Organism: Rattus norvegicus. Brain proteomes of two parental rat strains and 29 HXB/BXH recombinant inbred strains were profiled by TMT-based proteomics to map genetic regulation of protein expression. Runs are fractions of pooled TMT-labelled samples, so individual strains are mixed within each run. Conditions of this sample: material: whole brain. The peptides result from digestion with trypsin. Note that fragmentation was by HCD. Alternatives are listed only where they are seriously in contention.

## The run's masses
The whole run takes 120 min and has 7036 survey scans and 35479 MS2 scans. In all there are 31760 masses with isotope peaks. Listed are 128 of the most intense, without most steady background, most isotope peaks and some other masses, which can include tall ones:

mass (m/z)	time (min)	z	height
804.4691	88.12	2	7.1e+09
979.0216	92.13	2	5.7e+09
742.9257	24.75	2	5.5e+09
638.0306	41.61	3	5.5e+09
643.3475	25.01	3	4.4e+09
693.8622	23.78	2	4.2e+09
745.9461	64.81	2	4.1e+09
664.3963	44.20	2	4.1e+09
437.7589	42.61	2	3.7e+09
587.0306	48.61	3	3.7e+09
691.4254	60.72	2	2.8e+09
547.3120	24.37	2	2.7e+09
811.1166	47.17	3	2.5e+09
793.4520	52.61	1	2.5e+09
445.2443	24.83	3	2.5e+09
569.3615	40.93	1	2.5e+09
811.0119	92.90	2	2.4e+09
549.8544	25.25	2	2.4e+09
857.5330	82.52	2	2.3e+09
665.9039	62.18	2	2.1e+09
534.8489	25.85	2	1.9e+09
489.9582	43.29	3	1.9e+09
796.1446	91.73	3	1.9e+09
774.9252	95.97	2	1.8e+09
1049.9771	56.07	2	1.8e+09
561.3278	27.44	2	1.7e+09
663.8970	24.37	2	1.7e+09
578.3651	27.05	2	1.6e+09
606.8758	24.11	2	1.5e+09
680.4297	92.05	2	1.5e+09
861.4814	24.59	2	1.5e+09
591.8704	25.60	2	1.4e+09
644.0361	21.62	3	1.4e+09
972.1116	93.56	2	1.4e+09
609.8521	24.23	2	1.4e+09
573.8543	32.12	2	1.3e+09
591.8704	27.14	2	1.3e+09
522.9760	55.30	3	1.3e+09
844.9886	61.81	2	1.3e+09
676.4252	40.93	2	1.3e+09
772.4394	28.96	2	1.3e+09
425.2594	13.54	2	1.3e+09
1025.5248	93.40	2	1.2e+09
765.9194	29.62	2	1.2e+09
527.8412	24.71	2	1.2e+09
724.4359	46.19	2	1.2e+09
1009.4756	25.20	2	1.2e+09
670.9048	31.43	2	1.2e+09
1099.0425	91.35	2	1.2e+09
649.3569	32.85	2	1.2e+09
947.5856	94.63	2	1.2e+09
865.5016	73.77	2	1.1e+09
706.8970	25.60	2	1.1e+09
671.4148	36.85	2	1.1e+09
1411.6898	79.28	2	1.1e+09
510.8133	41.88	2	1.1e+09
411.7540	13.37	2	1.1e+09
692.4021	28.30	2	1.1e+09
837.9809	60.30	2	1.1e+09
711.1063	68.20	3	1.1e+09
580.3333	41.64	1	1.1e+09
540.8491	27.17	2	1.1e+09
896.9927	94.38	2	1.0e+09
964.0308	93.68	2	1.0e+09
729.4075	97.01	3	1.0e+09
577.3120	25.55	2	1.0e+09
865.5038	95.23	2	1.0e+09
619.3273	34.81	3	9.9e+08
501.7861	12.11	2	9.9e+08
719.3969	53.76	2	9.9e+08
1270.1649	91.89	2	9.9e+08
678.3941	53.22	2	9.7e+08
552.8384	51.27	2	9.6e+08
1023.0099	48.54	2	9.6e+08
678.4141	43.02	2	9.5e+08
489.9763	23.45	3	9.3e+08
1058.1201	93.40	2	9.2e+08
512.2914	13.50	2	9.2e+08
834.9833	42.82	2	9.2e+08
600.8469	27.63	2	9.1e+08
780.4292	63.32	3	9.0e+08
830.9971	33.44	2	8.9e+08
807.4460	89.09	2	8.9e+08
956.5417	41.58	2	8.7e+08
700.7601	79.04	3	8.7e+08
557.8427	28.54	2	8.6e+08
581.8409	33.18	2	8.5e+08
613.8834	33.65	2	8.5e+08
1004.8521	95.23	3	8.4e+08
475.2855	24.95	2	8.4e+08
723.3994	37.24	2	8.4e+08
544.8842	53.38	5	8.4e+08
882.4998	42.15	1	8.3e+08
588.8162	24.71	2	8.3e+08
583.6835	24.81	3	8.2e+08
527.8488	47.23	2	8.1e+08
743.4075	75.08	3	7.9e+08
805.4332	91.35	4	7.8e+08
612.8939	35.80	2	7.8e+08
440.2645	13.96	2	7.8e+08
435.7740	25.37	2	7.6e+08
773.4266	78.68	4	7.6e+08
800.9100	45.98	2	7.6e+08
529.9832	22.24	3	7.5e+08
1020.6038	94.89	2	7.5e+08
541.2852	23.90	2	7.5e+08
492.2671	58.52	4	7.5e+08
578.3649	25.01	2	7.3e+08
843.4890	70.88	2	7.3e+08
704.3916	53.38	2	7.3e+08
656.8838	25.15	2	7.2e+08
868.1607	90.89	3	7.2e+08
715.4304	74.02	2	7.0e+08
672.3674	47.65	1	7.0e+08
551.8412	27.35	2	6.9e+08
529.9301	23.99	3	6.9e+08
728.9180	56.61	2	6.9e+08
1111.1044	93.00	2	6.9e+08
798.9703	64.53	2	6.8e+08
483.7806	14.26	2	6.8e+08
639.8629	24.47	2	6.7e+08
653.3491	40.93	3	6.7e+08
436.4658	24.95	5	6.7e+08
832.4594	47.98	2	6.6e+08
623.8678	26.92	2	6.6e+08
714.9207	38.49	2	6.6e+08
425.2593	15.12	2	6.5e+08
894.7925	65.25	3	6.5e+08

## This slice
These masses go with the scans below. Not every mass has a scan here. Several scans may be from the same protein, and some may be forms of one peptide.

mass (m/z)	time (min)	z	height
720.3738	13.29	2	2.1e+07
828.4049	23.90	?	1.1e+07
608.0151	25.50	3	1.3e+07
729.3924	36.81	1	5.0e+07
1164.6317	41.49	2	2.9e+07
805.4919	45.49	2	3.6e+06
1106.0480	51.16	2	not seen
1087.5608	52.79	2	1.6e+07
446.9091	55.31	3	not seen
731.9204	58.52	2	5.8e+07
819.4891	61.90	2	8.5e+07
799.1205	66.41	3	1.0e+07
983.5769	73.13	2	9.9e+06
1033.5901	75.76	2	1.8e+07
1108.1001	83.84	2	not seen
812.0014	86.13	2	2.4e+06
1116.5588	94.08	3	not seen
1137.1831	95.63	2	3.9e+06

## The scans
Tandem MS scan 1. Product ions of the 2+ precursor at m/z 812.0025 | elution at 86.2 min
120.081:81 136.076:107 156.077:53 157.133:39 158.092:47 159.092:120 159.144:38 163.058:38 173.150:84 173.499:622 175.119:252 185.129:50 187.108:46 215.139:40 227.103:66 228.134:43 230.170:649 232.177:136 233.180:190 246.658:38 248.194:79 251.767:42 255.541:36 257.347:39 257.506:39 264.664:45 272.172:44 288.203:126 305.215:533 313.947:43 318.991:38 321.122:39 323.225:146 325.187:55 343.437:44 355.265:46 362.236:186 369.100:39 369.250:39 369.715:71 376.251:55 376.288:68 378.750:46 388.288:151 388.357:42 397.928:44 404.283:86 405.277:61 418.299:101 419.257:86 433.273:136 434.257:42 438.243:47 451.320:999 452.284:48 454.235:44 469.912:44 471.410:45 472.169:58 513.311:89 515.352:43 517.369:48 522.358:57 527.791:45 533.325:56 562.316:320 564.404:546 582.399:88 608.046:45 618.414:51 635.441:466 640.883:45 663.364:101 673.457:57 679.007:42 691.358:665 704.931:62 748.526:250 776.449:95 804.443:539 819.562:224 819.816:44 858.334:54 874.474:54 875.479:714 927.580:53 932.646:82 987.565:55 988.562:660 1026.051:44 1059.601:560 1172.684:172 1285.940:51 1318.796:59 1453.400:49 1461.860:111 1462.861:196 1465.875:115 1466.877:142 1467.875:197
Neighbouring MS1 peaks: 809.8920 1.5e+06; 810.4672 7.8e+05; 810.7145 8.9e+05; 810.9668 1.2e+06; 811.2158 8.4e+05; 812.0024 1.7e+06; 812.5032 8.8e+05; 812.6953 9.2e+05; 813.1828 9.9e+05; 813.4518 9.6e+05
Interpreted peaks:
- internal LA-CO, 157.133
- internal LA, 185.129
- whole tag, 305.215
- b1, 362.236
- internal LALA, 369.250
- a2, 405.277
- b2, 433.273
- y1, 451.320
- b3, 562.316
- y2, 564.404
- y3-NH3, 618.414
- y3, 635.441
- a4, 663.364
- b4, 691.358
- y4, 748.526
- a5, 776.449
- b5, 804.443
- y5, 819.562
- b6, 875.479
- y6, 932.646
- b7, 988.562
- b8, 1059.601
- b9, 1172.684
Suggested sequence: (+304.21)-GAEELALALK(+304.21)
ID confidence: 99%
Could also be: n/a

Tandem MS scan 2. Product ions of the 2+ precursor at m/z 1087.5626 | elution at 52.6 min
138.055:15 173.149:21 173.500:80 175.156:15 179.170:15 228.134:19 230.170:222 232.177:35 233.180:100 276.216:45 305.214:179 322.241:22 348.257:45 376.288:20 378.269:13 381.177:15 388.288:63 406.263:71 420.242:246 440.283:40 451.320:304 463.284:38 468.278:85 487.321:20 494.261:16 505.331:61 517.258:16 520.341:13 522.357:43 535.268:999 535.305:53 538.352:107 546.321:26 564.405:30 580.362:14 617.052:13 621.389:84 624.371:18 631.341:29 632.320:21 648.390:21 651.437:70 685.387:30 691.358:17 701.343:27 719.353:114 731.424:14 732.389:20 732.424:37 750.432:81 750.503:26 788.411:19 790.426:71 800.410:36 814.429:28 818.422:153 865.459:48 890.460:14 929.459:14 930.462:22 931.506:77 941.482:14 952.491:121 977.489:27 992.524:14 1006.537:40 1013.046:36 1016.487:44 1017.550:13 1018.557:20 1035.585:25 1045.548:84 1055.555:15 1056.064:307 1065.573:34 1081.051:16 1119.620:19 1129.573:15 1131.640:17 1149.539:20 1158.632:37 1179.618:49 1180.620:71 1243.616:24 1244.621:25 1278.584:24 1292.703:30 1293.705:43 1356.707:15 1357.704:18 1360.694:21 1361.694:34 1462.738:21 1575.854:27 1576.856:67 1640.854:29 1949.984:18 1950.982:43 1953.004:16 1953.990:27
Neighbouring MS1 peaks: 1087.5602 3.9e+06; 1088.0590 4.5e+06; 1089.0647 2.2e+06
Interpreted peaks:
- internal IN, 228.134
- whole tag, 305.214
- b1, 420.242
- y1, 451.320
- b2-H2O, 517.258
- y2-H2O, 520.341
- b2, 535.268
- y2, 538.352
- y3-CH4SO, 621.389
- internal PSVINI, 624.371
- b3, 632.320
- y3, 685.387
- a4, 691.358
- b4-H2O, 701.343
- b4, 719.353
- y4-CH4SO, 750.432
- a5, 790.426
- b5-H2O, 800.410
- y4, 814.429
- b5, 818.422
- y5-CH4SO, 865.459
- y5, 929.459
- b6, 931.506
- y6-CH4SO, 952.491
- y6, 1016.487
- a7, 1017.550
- b7, 1045.548
- p-CH4SO++, 1055.555
- y7-CH4SO, 1065.573
- y7, 1129.573
- b8, 1158.632
- y8-CH4SO, 1179.618
- y8-CH4SO isotope, 1180.620
- y8, 1243.616
- y8 isotope, 1244.621
- y9-CH4SO, 1292.703
- y9-CH4SO isotope, 1293.705
- y9, 1356.707
- y9 isotope, 1357.704
- b10, 1360.694
- b10 isotope, 1361.694
- y12-CH4SO, 1575.854
Suggested sequence: (+304.21)-DDPSVINISDEM(+15.99)SK(+304.21)
ID confidence: 99%
Could also be: n/a

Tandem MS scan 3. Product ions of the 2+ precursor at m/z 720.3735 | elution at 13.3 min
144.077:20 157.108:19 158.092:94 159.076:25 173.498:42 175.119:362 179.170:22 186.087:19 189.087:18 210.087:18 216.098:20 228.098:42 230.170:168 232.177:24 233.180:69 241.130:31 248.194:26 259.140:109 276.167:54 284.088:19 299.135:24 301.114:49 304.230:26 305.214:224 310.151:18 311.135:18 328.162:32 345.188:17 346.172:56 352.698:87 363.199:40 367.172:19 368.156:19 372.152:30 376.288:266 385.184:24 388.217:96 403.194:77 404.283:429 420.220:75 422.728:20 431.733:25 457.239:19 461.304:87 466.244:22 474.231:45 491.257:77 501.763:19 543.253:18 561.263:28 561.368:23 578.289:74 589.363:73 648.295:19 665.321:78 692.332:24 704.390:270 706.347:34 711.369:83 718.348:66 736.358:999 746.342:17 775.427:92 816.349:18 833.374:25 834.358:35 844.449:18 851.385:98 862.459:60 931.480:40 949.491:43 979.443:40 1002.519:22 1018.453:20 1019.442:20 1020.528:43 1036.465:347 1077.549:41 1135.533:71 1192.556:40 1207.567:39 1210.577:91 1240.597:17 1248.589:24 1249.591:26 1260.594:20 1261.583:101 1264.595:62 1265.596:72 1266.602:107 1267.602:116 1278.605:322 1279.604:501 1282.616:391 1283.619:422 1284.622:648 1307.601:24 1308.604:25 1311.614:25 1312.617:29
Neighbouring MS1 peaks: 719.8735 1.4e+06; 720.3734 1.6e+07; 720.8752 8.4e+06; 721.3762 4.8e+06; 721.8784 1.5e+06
Interpreted peaks:
- y1-H2O, 157.108
- y1-NH3, 158.092
- internal AS, 159.076
- y1, 175.119
- internal GQ, 186.087
- internal ST, 189.087
- internal SAG, 216.098
- y2-NH3, 259.140
- y2, 276.167
- internal GQD, 301.114
- whole tag, 305.214
- y3-H2O, 345.188
- y3-NH3, 346.172
- y3, 363.199
- internal GQDA, 372.152
- a1, 376.288
- y4-NH3, 403.194
- b1, 404.283
- y4, 420.220
- b2, 461.304
- y5-NH3, 474.231
- y5, 491.257
- y6-NH3, 561.263
- a3, 561.368
- y6, 578.289
- b3, 589.363
- y7-NH3, 648.295
- y7, 665.321
- b4, 704.390
- p-H2O++, 711.369
- y8-H2O, 718.348
- y8, 736.358
- b5, 775.427
- y9-H2O, 833.374
- y9-NH3, 834.358
- b6-H2O, 844.449
- y9, 851.385
- b6, 862.459
- b7-H2O, 931.480
- b7, 949.491
- y10, 979.443
- b8-H2O, 1002.519
- y11-H2O, 1018.453
- y11-NH3, 1019.442
- b8, 1020.528
- y11, 1036.465
- b9, 1077.549
Suggested sequence: (+304.21)-VGQDASSAGSTR
ID confidence: 99%
Could also be: n/a

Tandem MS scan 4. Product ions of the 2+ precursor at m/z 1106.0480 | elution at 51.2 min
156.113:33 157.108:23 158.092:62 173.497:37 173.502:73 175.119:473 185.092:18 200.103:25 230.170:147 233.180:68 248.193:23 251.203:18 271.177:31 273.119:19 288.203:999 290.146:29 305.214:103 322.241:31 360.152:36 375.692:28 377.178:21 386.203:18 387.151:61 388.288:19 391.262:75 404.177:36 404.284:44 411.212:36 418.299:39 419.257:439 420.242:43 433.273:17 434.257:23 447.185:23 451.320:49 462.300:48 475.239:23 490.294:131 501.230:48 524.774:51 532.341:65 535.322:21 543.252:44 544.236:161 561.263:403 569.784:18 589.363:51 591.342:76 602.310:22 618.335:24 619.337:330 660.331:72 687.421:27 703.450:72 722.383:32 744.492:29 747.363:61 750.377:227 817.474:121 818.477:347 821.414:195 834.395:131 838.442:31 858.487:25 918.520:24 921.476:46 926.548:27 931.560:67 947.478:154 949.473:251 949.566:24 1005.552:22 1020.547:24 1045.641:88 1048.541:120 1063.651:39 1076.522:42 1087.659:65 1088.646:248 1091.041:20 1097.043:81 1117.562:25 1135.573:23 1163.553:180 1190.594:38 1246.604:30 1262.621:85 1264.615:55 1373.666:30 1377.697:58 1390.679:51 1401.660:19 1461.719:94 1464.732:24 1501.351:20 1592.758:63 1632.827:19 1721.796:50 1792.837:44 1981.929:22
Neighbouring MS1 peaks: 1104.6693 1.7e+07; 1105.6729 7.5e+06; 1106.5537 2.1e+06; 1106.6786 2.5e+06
Interpreted peaks:
- y1-H2O, 157.108
- y1-NH3, 158.092
- y1, 175.119
- internal PS, 185.092
- internal AQ, 200.103
- y2-NH3, 273.119
- y2, 290.146
- whole tag, 305.214
- y3-NH3, 360.152
- y3, 377.178
- internal AQVS, 386.203
- internal PSSD, 387.151
- a1, 391.262
- b1, 419.257
- y4-NH3, 447.185
- a2, 462.300
- b2, 490.294
- y5-H2O, 543.252
- y5-NH3, 544.236
- y5, 561.263
- a3, 591.342
- b3-NH3, 602.310
- b3, 619.337
- y6, 660.331
- a4, 722.383
- y7, 747.363
- b4, 750.377
- b5, 821.414
- y8, 834.395
- a6, 921.476
- y9, 947.478
- b6, 949.473
- a7, 1020.547
- b7, 1048.541
- y10, 1076.522
- p-H2O++, 1097.043
- b8-H2O, 1117.562
- b8, 1135.573
- y11, 1163.553
- b9-H2O, 1246.604
- y12, 1262.621
- b9, 1264.615
- y13-NH3, 1373.666
- b10, 1377.697
- y13, 1390.679
- y14, 1461.719
- b11, 1464.732
- y15, 1592.758
- b13-H2O, 1632.827
- y16, 1721.796
- y17, 1792.837
Suggested sequence: (+304.21)-NAEMAQVSEISSVPSSDR
ID confidence: 99%
Could also be: n/a

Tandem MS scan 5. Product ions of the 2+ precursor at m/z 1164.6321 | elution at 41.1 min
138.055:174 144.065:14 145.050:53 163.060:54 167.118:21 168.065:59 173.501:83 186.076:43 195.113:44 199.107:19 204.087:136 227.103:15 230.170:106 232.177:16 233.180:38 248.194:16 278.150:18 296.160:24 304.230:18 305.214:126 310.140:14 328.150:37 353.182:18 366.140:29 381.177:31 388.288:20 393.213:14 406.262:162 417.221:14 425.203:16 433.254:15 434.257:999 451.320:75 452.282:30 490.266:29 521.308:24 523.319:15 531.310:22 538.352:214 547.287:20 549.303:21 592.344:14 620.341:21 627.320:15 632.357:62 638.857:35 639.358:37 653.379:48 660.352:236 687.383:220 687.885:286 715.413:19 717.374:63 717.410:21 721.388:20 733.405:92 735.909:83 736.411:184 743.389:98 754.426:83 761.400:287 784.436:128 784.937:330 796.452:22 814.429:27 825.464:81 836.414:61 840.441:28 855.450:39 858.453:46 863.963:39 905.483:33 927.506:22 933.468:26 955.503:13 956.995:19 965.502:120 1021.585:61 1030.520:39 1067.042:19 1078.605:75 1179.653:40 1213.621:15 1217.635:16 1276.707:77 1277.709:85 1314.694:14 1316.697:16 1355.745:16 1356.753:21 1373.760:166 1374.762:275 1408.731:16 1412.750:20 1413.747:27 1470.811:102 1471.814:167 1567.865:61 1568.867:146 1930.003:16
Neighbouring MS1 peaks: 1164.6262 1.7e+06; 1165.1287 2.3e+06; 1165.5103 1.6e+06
Interpreted peaks:
- internal PP-CO, 167.118
- internal PP, 195.113
- internal TP, 199.107
- internal PE, 227.103
- internal TPP-H2O, 278.150
- internal TPP, 296.160
- whole tag, 305.214
- internal PET-H2O, 310.140
- internal PET, 328.150
- internal PPTG, 353.182
- internal TPPP, 393.213
- a1, 406.262
- internal PETP, 425.203
- b1, 434.257
- y1, 451.320
- internal PPPPT, 490.266
- b2, 531.310
- y2, 538.352
- internal PPPPTG, 547.287
- internal PPTGPV, 549.303
- a3, 632.357
- y10++, 638.857
- y10++ isotope, 639.358
- y3, 653.379
- b3, 660.352
- y11++, 687.383
- y11++ isotope, 687.885
- a4, 733.405
- y12++, 735.909
- y4-H2O, 736.411
- b4-H2O, 743.389
- y4, 754.426
- b4, 761.400
- y13++, 784.436
- y5, 825.464
- b5-H2O, 840.441
- b5, 858.453
- a6, 927.506
- b6, 955.503
- y7, 1021.585
- y8, 1078.605
- y9, 1179.653
- y10, 1276.707
- y10 isotope, 1277.709
- y11-H2O, 1355.745
- y11-H2O isotope, 1356.753
- y11, 1373.760
- y11 isotope, 1374.762
- y12, 1470.811
- y12 isotope, 1471.814
- y13, 1567.865
Suggested sequence: (+304.21)-EPETPPPPTGPVATDSK(+304.21)
ID confidence: 99%
Could also be: n/a

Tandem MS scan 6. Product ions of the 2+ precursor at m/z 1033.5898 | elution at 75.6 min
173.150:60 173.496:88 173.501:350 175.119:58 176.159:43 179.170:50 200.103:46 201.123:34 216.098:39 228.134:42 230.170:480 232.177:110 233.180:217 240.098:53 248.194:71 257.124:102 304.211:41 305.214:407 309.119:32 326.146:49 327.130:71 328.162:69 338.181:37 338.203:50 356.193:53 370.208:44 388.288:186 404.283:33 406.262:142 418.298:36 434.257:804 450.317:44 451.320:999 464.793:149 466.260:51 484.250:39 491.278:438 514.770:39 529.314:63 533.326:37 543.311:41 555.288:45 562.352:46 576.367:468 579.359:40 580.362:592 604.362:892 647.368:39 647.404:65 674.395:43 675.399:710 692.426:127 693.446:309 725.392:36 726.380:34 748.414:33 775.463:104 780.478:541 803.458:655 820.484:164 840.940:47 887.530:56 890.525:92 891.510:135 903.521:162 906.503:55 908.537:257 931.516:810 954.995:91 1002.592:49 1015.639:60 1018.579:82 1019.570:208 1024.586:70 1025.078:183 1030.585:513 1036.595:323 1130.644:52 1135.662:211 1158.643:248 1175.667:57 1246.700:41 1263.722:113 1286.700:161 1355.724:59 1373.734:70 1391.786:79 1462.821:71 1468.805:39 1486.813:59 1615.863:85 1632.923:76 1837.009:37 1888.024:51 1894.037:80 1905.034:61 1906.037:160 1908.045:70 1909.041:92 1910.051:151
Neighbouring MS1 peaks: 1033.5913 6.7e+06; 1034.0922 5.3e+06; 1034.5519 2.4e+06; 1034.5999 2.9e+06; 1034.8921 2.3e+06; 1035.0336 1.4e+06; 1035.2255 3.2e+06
Interpreted peaks:
- internal AQ, 200.103
- internal SL, 201.123
- internal QS, 216.098
- internal QV, 228.134
- internal QQ, 257.124
- whole tag, 305.214
- internal AQQ, 328.162
- internal QQV, 356.193
- internal GLAQ, 370.208
- a1, 406.262
- b1, 434.257
- y1, 451.320
- internal QQVQ, 484.250
- b2, 491.278
- y2-H2O, 562.352
- a3, 576.367
- y2, 580.362
- b3, 604.362
- a4, 647.404
- b4, 675.399
- y3, 693.446
- a5, 775.463
- y4, 780.478
- b5, 803.458
- y5-H2O, 890.525
- y5-NH3, 891.510
- a6, 903.521
- y5, 908.537
- b6, 931.516
- a7, 1002.592
- y6-H2O, 1018.579
- y6-NH3, 1019.570
- p-H2O++, 1024.586
- p-NH3++, 1025.078
- b7, 1030.585
- y6, 1036.595
- a8, 1130.644
- y7, 1135.662
- b8, 1158.643
- y8-NH3, 1246.700
- y8, 1263.722
- b9, 1286.700
- b10-H2O, 1355.724
- b10, 1373.734
- y9, 1391.786
- y10, 1462.821
- b11-H2O, 1468.805
- b11, 1486.813
- b12, 1615.863
- y12, 1632.923
Suggested sequence: (+304.21)-EGLAQQVQQSLEK(+304.21)
ID confidence: 99%
Could also be: n/a

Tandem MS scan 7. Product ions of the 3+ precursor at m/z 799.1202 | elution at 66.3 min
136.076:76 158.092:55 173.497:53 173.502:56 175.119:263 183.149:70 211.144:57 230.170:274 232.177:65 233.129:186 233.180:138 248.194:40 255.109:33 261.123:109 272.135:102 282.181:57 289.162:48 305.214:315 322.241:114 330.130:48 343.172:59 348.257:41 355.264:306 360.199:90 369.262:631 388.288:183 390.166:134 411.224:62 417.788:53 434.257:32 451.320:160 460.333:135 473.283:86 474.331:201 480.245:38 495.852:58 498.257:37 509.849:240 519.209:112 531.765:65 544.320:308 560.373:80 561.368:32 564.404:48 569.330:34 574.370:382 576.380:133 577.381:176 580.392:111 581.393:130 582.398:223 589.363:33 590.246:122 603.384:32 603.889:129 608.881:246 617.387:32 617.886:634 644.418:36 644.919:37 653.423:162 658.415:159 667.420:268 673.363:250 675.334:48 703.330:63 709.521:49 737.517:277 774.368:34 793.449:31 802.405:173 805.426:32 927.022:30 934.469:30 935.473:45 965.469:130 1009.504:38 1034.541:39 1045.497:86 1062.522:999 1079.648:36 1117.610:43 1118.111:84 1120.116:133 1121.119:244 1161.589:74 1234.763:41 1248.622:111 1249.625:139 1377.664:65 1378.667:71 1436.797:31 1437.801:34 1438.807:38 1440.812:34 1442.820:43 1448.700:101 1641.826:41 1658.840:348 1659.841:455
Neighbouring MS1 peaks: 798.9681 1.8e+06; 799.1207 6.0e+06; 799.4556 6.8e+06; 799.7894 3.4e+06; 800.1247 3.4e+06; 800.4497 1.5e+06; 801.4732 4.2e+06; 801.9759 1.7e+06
Interpreted peaks:
- immonium Y, 136.076
- y1-NH3, 158.092
- y1, 175.119
- internal PL-CO, 183.149
- internal PL, 211.144
- internal PY-CO, 233.129
- internal PY, 261.123
- y2-NH3, 272.135
- internal PLA, 282.181
- y2, 289.162
- whole tag, 305.214
- internal EEA, 330.130
- y3-NH3, 343.172
- y3, 360.199
- b1++, 369.262
- internal PYE, 390.166
- internal PLAE, 411.224
- b2++, 417.788
- y4, 473.283
- b3++, 474.331
- internal PLAES, 498.257
- b4++, 509.849
- internal PYEE, 519.209
- y9++, 531.765
- y5, 544.320
- b5++, 574.370
- internal PYEEA, 590.246
- b6-H2O++, 608.881
- b6++, 617.886
- b7-H2O++, 658.415
- b7++, 667.420
- y6, 673.363
- internal PYEEAL, 703.330
- a1, 709.521
- b1, 737.517
- p-NH3+++, 793.449
- y7, 802.405
- y8, 965.469
- y9-NH3, 1045.497
- y9, 1062.522
- y10, 1161.589
- b6, 1234.763
- y11, 1248.622
- y11 isotope, 1249.625
- y12, 1377.664
- y12 isotope, 1378.667
- y13, 1448.700
- y15-NH3, 1641.826
- y15, 1658.840
- y15 isotope, 1659.841
Suggested sequence: (+304.21)-K(+304.21)PLAESVPYEEALANR
ID confidence: 99%
Could also be: n/a

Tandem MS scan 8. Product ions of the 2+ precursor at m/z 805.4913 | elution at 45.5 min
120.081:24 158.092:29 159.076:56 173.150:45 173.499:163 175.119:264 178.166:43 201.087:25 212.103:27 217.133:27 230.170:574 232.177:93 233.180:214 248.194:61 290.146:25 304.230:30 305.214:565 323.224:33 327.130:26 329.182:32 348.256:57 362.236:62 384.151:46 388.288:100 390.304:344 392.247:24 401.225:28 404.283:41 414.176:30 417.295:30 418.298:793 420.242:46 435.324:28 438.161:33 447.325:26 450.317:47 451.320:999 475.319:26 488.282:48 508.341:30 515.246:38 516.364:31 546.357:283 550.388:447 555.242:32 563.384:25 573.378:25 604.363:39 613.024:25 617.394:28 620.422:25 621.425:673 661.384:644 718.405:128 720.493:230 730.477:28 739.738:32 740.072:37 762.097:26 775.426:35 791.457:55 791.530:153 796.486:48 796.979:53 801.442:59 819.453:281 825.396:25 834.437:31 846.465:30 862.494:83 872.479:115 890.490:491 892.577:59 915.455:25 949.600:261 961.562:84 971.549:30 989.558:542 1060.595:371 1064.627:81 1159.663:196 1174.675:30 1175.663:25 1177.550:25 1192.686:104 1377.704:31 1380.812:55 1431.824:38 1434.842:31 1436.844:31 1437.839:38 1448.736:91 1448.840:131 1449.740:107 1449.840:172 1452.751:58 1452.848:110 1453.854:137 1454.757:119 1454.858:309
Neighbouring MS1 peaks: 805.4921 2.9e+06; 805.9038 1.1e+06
Interpreted peaks:
- internal GT, 159.076
- whole tag, 305.214
- internal GTAV, 329.182
- a1, 390.304
- b1, 418.298
- y1, 451.320
- b2, 546.357
- y2, 550.388
- y3, 621.425
- b3, 661.384
- b4, 718.405
- y4, 720.493
- a5, 791.457
- y5, 791.530
- p-H2O++, 796.486
- p-NH3++, 796.979
- b5-H2O, 801.442
- b5, 819.453
- a6, 862.494
- b6-H2O, 872.479
- b6, 890.490
- y6, 892.577
- y7, 949.600
- a7, 961.562
- b7-H2O, 971.549
- b7, 989.558
- b8, 1060.595
- y8, 1064.627
- b9, 1159.663
- y9-H2O, 1174.675
- y9-NH3, 1175.663
- y9, 1192.686
Suggested sequence: (+304.21)-LQDGTAVAVK(+304.21)
ID confidence: 99%
Could also be: n/a

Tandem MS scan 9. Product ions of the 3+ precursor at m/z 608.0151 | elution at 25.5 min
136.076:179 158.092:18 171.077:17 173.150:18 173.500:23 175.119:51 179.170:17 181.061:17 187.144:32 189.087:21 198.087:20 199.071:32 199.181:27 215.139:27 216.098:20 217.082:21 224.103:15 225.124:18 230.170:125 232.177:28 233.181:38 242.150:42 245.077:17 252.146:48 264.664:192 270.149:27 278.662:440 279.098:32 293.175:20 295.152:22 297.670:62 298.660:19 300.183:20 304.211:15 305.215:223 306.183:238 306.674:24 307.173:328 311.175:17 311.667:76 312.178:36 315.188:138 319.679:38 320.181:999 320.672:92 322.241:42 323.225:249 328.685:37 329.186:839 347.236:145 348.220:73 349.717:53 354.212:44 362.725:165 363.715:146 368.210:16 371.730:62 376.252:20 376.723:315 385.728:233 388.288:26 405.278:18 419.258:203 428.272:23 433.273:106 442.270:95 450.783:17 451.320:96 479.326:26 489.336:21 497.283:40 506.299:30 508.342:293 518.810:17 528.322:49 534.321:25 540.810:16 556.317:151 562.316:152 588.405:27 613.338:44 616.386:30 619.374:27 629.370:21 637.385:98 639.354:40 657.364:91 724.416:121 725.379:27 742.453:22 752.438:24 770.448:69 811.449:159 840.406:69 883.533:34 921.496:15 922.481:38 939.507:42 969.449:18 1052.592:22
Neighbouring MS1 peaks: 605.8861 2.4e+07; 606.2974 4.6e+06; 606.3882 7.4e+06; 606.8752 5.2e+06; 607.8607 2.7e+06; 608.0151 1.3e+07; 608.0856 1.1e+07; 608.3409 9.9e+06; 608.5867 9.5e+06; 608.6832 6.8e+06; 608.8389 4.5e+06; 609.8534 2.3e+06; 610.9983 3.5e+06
Interpreted peaks:
- internal TL-CO, 187.144
- internal SE-CO, 189.087
- internal QS-H2O, 198.087
- internal SE-H2O, 199.071
- internal TL, 215.139
- internal QS, 216.098
- internal SE, 217.082
- internal LQ, 242.150
- b2-NH3++, 270.149
- b2++, 278.662
- whole tag, 305.215
- b3-H2O++, 320.181
- b3-NH3++, 320.672
- b3++, 329.186
- b4-H2O++, 376.723
- b4++, 385.728
- b1, 419.258
- b5++, 442.270
- y1, 451.320
- b6++, 506.299
- y2, 508.342
- a2, 528.322
- b7-H2O++, 540.810
- b2, 556.317
- y3-H2O, 619.374
- a3, 629.370
- y3, 637.385
- b3-H2O, 639.354
- b3, 657.364
- y4, 724.416
- a4, 742.453
- b4-H2O, 752.438
- b4, 770.448
- y5, 811.449
- b5, 883.533
- y6-H2O, 921.496
- y6-NH3, 922.481
- y6, 939.507
- y7, 1052.592
Suggested sequence: (+304.21)-NHTLLQSSEGK(+304.21)
ID confidence: 99%
Could also be: n/a

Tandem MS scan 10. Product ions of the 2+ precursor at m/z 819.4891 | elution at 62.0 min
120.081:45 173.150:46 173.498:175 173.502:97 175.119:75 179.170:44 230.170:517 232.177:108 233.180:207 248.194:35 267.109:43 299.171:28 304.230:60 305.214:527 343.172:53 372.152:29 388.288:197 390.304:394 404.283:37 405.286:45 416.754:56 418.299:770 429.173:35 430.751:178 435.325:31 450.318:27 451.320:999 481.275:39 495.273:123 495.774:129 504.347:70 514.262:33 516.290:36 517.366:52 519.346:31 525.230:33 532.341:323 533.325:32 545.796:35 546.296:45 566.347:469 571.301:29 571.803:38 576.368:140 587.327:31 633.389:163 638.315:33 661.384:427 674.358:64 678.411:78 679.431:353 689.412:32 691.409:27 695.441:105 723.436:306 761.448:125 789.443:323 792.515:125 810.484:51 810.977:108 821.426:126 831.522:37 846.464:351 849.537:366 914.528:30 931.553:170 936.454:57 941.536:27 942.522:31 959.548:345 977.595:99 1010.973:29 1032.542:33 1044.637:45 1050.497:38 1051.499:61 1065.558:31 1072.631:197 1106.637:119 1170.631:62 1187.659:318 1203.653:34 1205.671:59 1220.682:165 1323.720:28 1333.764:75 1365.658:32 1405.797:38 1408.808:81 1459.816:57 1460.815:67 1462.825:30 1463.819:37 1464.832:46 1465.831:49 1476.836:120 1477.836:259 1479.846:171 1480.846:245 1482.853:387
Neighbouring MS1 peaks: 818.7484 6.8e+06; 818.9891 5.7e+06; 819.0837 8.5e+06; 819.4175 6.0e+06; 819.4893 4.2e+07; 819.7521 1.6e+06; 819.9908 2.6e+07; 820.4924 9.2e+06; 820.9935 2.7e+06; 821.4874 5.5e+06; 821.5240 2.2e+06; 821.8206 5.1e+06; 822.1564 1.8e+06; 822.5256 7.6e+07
Interpreted peaks:
- internal QGL, 299.171
- whole tag, 305.214
- internal NEQ, 372.152
- a1, 390.304
- b1, 418.299
- internal NEQG, 429.173
- y1, 451.320
- a2, 504.347
- b2, 532.341
- y2, 566.347
- a3, 633.389
- b3, 661.384
- y3, 679.431
- a4, 761.448
- b4, 789.443
- y4, 792.515
- p-H2O++, 810.484
- p-NH3++, 810.977
- y5-H2O, 831.522
- b5, 846.464
- y5, 849.537
- a6, 931.553
- b6-H2O, 941.536
- b6-NH3, 942.522
- b6, 959.548
- y6, 977.595
- a7, 1044.637
- b7, 1072.631
- y7, 1106.637
- b8-NH3, 1170.631
- b8, 1187.659
- y8-NH3, 1203.653
- y8, 1220.682
Suggested sequence: (+304.21)-LNEQGLLDK(+304.21)
ID confidence: 99%
Could also be: n/a
Probable co-eluting peptide: (+304.21)-LTGFHETSNINDFSAGVANR/3 at m/z 818.75, with y1 175.119, y5 516.290, b2 519.346, b3 576.368, y6 587.327, y7 674.358, b4 723.436, y8 821.426, y9 936.454, y10 1050.497

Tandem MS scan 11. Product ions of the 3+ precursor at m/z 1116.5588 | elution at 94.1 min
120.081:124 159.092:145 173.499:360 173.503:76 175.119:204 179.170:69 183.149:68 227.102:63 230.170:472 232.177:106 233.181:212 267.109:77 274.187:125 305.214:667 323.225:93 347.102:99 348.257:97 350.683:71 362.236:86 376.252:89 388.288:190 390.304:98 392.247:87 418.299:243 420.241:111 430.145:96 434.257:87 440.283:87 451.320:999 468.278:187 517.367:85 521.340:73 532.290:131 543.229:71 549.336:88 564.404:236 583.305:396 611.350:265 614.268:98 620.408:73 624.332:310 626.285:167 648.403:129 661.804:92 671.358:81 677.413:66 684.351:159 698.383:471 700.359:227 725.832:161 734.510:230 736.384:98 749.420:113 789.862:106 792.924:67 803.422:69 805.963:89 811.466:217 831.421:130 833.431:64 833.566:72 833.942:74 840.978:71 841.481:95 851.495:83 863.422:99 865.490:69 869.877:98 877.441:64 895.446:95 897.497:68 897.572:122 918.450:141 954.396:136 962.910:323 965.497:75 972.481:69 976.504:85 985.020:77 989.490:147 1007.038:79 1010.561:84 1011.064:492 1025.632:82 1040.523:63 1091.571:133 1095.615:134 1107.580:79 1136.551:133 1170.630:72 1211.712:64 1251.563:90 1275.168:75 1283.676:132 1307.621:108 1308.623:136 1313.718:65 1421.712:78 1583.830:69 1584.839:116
Interpreted peaks:
- immonium W, 159.092
- whole tag, 305.214
- internal C(+57.02)DA, 347.102
- b3++, 350.683
- b1, 434.257
- y1, 451.320
- y2, 564.404
- b7++, 626.285
- b8++, 661.804
- b3, 700.359
- b9++, 725.832
- y4, 734.510
- b10++, 789.862
- b4, 863.422
- b11++, 869.877
- y5, 897.572
- b13-NH3++, 954.396
- b13++, 962.910
- b5, 976.504
- y6, 1025.632
- y7, 1211.712
- b7, 1251.563
Suggested sequence: (+304.21)-EEHYLC(+57.02)DAQQC(+57.02)ADVIWQYGLLK(+304.21)
ID confidence: 99%
Could also be: n/a

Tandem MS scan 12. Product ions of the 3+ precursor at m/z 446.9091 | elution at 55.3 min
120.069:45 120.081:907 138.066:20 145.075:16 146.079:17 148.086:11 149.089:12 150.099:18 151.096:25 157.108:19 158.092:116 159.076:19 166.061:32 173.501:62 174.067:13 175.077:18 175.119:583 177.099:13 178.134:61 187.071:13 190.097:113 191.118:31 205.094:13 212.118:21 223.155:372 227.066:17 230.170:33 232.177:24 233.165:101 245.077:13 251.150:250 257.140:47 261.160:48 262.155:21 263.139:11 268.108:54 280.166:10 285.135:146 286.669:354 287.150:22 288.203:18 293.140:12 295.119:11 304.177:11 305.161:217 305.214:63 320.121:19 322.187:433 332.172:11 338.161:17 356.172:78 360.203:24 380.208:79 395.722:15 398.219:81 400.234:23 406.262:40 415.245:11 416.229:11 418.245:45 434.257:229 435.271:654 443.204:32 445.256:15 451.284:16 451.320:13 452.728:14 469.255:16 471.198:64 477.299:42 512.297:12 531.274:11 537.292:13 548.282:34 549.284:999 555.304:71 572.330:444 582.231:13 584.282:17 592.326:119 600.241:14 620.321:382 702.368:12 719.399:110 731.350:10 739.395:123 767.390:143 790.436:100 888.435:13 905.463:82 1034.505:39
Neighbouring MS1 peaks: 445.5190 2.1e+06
Interpreted peaks:
- immonium F, 120.081
- y1-H2O, 157.108
- y1-NH3, 158.092
- internal DA-CO, 159.076
- y1, 175.119
- internal DA, 187.071
- internal HI-CO, 223.155
- internal IF-CO, 233.165
- internal HI, 251.150
- internal FH-CO, 257.140
- internal IF, 261.160
- internal FH, 285.135
- y4++, 286.669
- y2-H2O, 304.177
- y2-NH3, 305.161
- whole tag, 305.214
- y2, 322.187
- internal AFH, 356.172
- y5++, 360.203
- y6++, 395.722
- internal FHI, 398.219
- a1, 406.262
- y3-NH3, 418.245
- b1, 434.257
- y3, 435.271
- b5++, 452.728
- internal AFHI, 469.255
- internal DAFH, 471.198
- b2-H2O, 531.274
- b2, 549.284
- y4-NH3, 555.304
- y4, 572.330
- a3, 592.326
- b3, 620.321
- y5-NH3, 702.368
- y5, 719.399
- a4, 739.395
- b4, 767.390
- y6, 790.436
- y7-NH3, 888.435
- y7, 905.463
Suggested sequence: (+304.21)-EDAFHIFR
ID confidence: 99%
Could also be: n/a

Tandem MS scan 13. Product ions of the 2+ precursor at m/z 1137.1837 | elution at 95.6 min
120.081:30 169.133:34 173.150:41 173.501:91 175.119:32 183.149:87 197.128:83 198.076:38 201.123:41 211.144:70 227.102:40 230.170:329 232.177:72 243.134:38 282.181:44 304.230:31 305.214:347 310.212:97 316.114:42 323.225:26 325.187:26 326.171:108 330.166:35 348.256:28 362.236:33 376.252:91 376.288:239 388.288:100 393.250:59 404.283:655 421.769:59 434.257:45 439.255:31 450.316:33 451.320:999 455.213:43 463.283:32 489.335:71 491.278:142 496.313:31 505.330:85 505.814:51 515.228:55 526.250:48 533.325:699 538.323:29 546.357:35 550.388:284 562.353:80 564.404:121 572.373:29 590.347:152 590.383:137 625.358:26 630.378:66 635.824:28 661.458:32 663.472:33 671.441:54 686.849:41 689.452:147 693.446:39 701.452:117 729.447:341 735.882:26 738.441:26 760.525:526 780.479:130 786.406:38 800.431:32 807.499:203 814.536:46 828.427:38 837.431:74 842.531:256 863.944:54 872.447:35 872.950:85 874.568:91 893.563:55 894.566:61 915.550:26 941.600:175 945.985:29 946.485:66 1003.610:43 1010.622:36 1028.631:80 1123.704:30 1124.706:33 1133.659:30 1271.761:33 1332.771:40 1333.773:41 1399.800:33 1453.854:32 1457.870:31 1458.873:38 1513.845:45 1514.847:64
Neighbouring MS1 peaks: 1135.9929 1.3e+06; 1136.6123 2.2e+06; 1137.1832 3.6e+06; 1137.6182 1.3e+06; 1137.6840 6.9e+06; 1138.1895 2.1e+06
Interpreted peaks:
- internal PV-CO, 169.133
- internal PL-CO, 183.149
- internal PV, 197.128
- internal SL, 201.123
- internal PL, 211.144
- internal EP, 227.102
- internal LE, 243.134
- whole tag, 305.214
- internal PVI, 310.212
- internal NPL, 325.187
- internal EPV, 326.171
- internal SLE, 330.166
- a1, 376.288
- b1, 404.283
- internal EPVI, 439.255
- y1, 451.320
- internal PVIVS, 496.313
- a2, 505.330
- b2, 533.325
- y2, 550.388
- b3, 630.378
- y3, 663.472
- a4, 701.452
- b4, 729.447
- y4, 760.525
- a5, 814.536
- b5, 842.531
- y5, 874.568
- b6, 941.600
- y6, 1003.610
- b7-H2O, 1010.622
- b7, 1028.631
- b8-H2O, 1123.704
- b8-H2O isotope, 1124.706
- y9, 1332.771
- y9 isotope, 1333.773
- b10, 1399.800
- b11, 1513.845
- b11 isotope, 1514.847
Suggested sequence: (+304.21)-VEPVIVSLEENPLVK(+304.21)
ID confidence: 99%
Could also be: n/a

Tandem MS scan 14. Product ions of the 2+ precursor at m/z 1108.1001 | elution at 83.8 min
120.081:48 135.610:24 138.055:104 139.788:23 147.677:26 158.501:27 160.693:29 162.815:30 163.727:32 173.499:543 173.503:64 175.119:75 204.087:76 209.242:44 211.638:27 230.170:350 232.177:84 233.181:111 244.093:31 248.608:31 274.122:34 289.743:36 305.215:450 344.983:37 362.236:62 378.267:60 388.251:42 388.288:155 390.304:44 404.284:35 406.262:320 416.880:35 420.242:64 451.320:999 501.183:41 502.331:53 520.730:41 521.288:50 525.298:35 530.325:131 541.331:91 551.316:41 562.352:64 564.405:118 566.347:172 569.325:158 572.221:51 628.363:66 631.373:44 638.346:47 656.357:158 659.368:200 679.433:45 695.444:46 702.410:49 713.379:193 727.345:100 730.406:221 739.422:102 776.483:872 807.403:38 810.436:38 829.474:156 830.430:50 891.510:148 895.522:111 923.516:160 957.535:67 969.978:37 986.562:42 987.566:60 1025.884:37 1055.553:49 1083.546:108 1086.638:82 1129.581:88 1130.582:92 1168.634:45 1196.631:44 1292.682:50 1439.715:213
Interpreted peaks:
- internal QD, 244.093
- internal IC(+57.02), 274.122
- whole tag, 305.215
- a1, 378.267
- b1, 406.262
- y1, 451.320
- a2, 541.331
- b2-H2O, 551.316
- y2, 566.347
- b2, 569.325
- a3, 628.363
- b3-H2O, 638.346
- b3, 656.357
- y3, 679.433
- b4, 713.379
- internal PIC(+57.02)LQD, 727.345
- y4, 776.483
- b5, 810.436
- y5, 891.510
- a6, 895.522
- b6, 923.516
- a7, 1055.553
- b7, 1083.546
- a8, 1168.634
- b8, 1196.631
- y8, 1292.682
- b10, 1439.715
Suggested sequence: (+304.21)-TYSGPIC(+57.02)LQDPLDK(+304.21)
ID confidence: 99%
Could also be: n/a

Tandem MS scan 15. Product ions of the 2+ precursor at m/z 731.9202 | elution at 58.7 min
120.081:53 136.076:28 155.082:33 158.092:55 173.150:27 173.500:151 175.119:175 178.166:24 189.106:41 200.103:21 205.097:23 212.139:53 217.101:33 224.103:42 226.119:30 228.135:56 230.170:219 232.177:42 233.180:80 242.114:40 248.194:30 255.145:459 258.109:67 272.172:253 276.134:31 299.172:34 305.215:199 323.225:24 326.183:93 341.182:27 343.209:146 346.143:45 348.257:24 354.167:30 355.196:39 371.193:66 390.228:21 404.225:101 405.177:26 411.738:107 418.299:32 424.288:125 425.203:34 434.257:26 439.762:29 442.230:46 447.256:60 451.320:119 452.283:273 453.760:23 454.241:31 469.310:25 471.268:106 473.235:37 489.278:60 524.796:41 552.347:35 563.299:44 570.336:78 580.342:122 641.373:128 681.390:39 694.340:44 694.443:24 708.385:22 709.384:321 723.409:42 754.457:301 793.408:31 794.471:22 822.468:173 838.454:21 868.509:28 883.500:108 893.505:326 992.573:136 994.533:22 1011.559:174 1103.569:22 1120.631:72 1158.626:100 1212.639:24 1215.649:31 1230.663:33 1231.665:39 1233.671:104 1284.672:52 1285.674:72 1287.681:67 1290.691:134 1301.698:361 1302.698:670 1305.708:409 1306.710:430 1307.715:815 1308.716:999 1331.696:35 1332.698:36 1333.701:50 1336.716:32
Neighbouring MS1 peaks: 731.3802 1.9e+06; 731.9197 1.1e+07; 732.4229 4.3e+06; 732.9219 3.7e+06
Interpreted peaks:
- immonium F, 120.081
- y1-NH3, 158.092
- y1, 175.119
- y2-NH3, 255.145
- y2, 272.172
- internal AVQ, 299.172
- whole tag, 305.215
- y3-NH3, 326.183
- y3, 343.209
- internal QEL, 371.193
- a1, 424.288
- internal QELA, 442.230
- b1, 452.283
- y4-NH3, 454.241
- y4, 471.268
- a2, 552.347
- y5, 570.336
- b2, 580.342
- y6, 641.373
- a3, 681.390
- b3, 709.384
- p-NH3++, 723.409
- y7, 754.457
- a4, 794.471
- b4, 822.468
- y8, 883.500
- b5, 893.505
- b6, 992.573
- y9-NH3, 994.533
- y9, 1011.559
- b7, 1120.631
Suggested sequence: (+304.21)-FQELAVQAPR
ID confidence: 99%
Could also be: n/a

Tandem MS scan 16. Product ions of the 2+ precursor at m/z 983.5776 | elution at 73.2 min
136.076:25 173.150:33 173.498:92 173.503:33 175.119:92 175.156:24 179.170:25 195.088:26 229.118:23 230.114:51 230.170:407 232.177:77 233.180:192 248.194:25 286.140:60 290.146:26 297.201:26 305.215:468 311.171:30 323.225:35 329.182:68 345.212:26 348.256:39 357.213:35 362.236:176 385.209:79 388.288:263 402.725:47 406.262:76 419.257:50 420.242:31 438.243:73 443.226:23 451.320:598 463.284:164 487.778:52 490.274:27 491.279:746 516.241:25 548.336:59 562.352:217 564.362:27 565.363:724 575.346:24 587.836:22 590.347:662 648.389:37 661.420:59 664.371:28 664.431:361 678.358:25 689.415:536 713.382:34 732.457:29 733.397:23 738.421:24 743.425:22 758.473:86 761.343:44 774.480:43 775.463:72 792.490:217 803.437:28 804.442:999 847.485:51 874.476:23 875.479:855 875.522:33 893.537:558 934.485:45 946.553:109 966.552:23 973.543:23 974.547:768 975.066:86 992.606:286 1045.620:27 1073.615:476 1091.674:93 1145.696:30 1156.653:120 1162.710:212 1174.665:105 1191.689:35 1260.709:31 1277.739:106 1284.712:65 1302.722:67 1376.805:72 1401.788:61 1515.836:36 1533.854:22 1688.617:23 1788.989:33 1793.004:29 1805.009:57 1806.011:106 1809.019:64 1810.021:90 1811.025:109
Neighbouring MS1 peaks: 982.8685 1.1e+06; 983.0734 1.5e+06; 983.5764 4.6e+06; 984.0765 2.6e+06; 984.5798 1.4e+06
Interpreted peaks:
- internal EV, 229.118
- internal TQ, 230.114
- internal VDA, 286.140
- whole tag, 305.215
- internal VTQ-H2O, 311.171
- internal VTQ, 329.182
- b1, 362.236
- internal VVDA, 385.209
- internal TQVN, 443.226
- y1, 451.320
- a2, 463.284
- b2, 491.279
- y2-NH3, 548.336
- a3, 562.352
- y2, 565.363
- b3, 590.347
- a4, 661.420
- y3, 664.431
- b4, 689.415
- y4-H2O, 774.480
- y4-NH3, 775.463
- y4, 792.490
- b5, 804.442
- a6, 847.485
- b6, 875.479
- y5-H2O, 875.522
- y5, 893.537
- a7, 946.553
- b7, 974.547
- p-NH3++, 975.066
- y6, 992.606
- a8, 1045.620
- b8, 1073.615
- y7, 1091.674
- b9-H2O, 1156.653
- y8, 1162.710
- b9, 1174.665
- y9-NH3, 1260.709
- y9, 1277.739
- b10-H2O, 1284.712
- b10, 1302.722
- y10, 1376.805
- b11, 1401.788
- b12, 1515.836
Suggested sequence: (+304.21)-GEVVDAVVTQVNK(+304.21)
ID confidence: 99%
Could also be: n/a

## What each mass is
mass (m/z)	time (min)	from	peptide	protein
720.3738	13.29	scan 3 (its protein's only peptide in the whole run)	(+304.21)-VGQDASSAGSTR	Efnb2 (rests on one peptide)
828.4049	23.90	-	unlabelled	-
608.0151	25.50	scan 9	(+304.21)-NHTLLQSSEGK(+304.21)	Sacs
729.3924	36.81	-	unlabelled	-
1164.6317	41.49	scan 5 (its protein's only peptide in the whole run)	(+304.21)-EPETPPPPTGPVATDSK(+304.21)	UPF0235 protein C15orf40 homolog (Q505I4) (rests on one peptide)
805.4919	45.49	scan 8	(+304.21)-LQDGTAVAVK(+304.21)	Adck5
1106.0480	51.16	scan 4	(+304.21)-NAEMAQVSEISSVPSSDR	Sacs
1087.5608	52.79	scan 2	(+304.21)-DDPSVINISDEM(+15.99)SK(+304.21)	Slc4a10
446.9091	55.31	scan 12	(+304.21)-EDAFHIFR	Slc5a11
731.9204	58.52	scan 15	(+304.21)-FQELAVQAPR	Lgi3
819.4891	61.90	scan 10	(+304.21)-LNEQGLLDK(+304.21)	Gria2 (or a close relative)
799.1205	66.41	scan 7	(+304.21)-K(+304.21)PLAESVPYEEALANR	Ppp1r21
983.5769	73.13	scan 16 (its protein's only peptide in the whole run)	(+304.21)-GEVVDAVVTQVNK(+304.21)	Polr2g (rests on one peptide)
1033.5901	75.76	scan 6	(+304.21)-EGLAQQVQQSLEK(+304.21)	Ppp1r21
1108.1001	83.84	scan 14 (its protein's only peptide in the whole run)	(+304.21)-TYSGPIC(+57.02)LQDPLDK(+304.21)	Unc5d (rests on one peptide)
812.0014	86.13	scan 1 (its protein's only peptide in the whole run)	(+304.21)-GAEELALALK(+304.21)	Lrrc45 (rests on one peptide)
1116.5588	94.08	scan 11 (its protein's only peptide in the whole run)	(+304.21)-EEHYLC(+57.02)DAQQC(+57.02)ADVIWQYGLLK(+304.21)	Lancl1 (rests on one peptide)
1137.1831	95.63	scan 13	(+304.21)-VEPVIVSLEENPLVK(+304.21)	Slc5a11

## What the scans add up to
- Scans 4 and 9: 2 peptides of Sacsin (Sacs, D4A1D3). These scans cover residues 1148-1158 and 2714-2731 of its 4590 residues.
- Scans 6 and 7: 2 peptides of Protein phosphatase 1 regulatory subunit 21 (Ppp1r21, F1LYZ8). These scans cover residues 533-548 and 559-571 of its 780 residues.
- Scans 12 and 13: 2 peptides of Sodium/myo-inositol cotransporter 2 (Slc5a11, Q9Z1F2). These scans cover residues 255-262 and 637-651 of its 673 residues.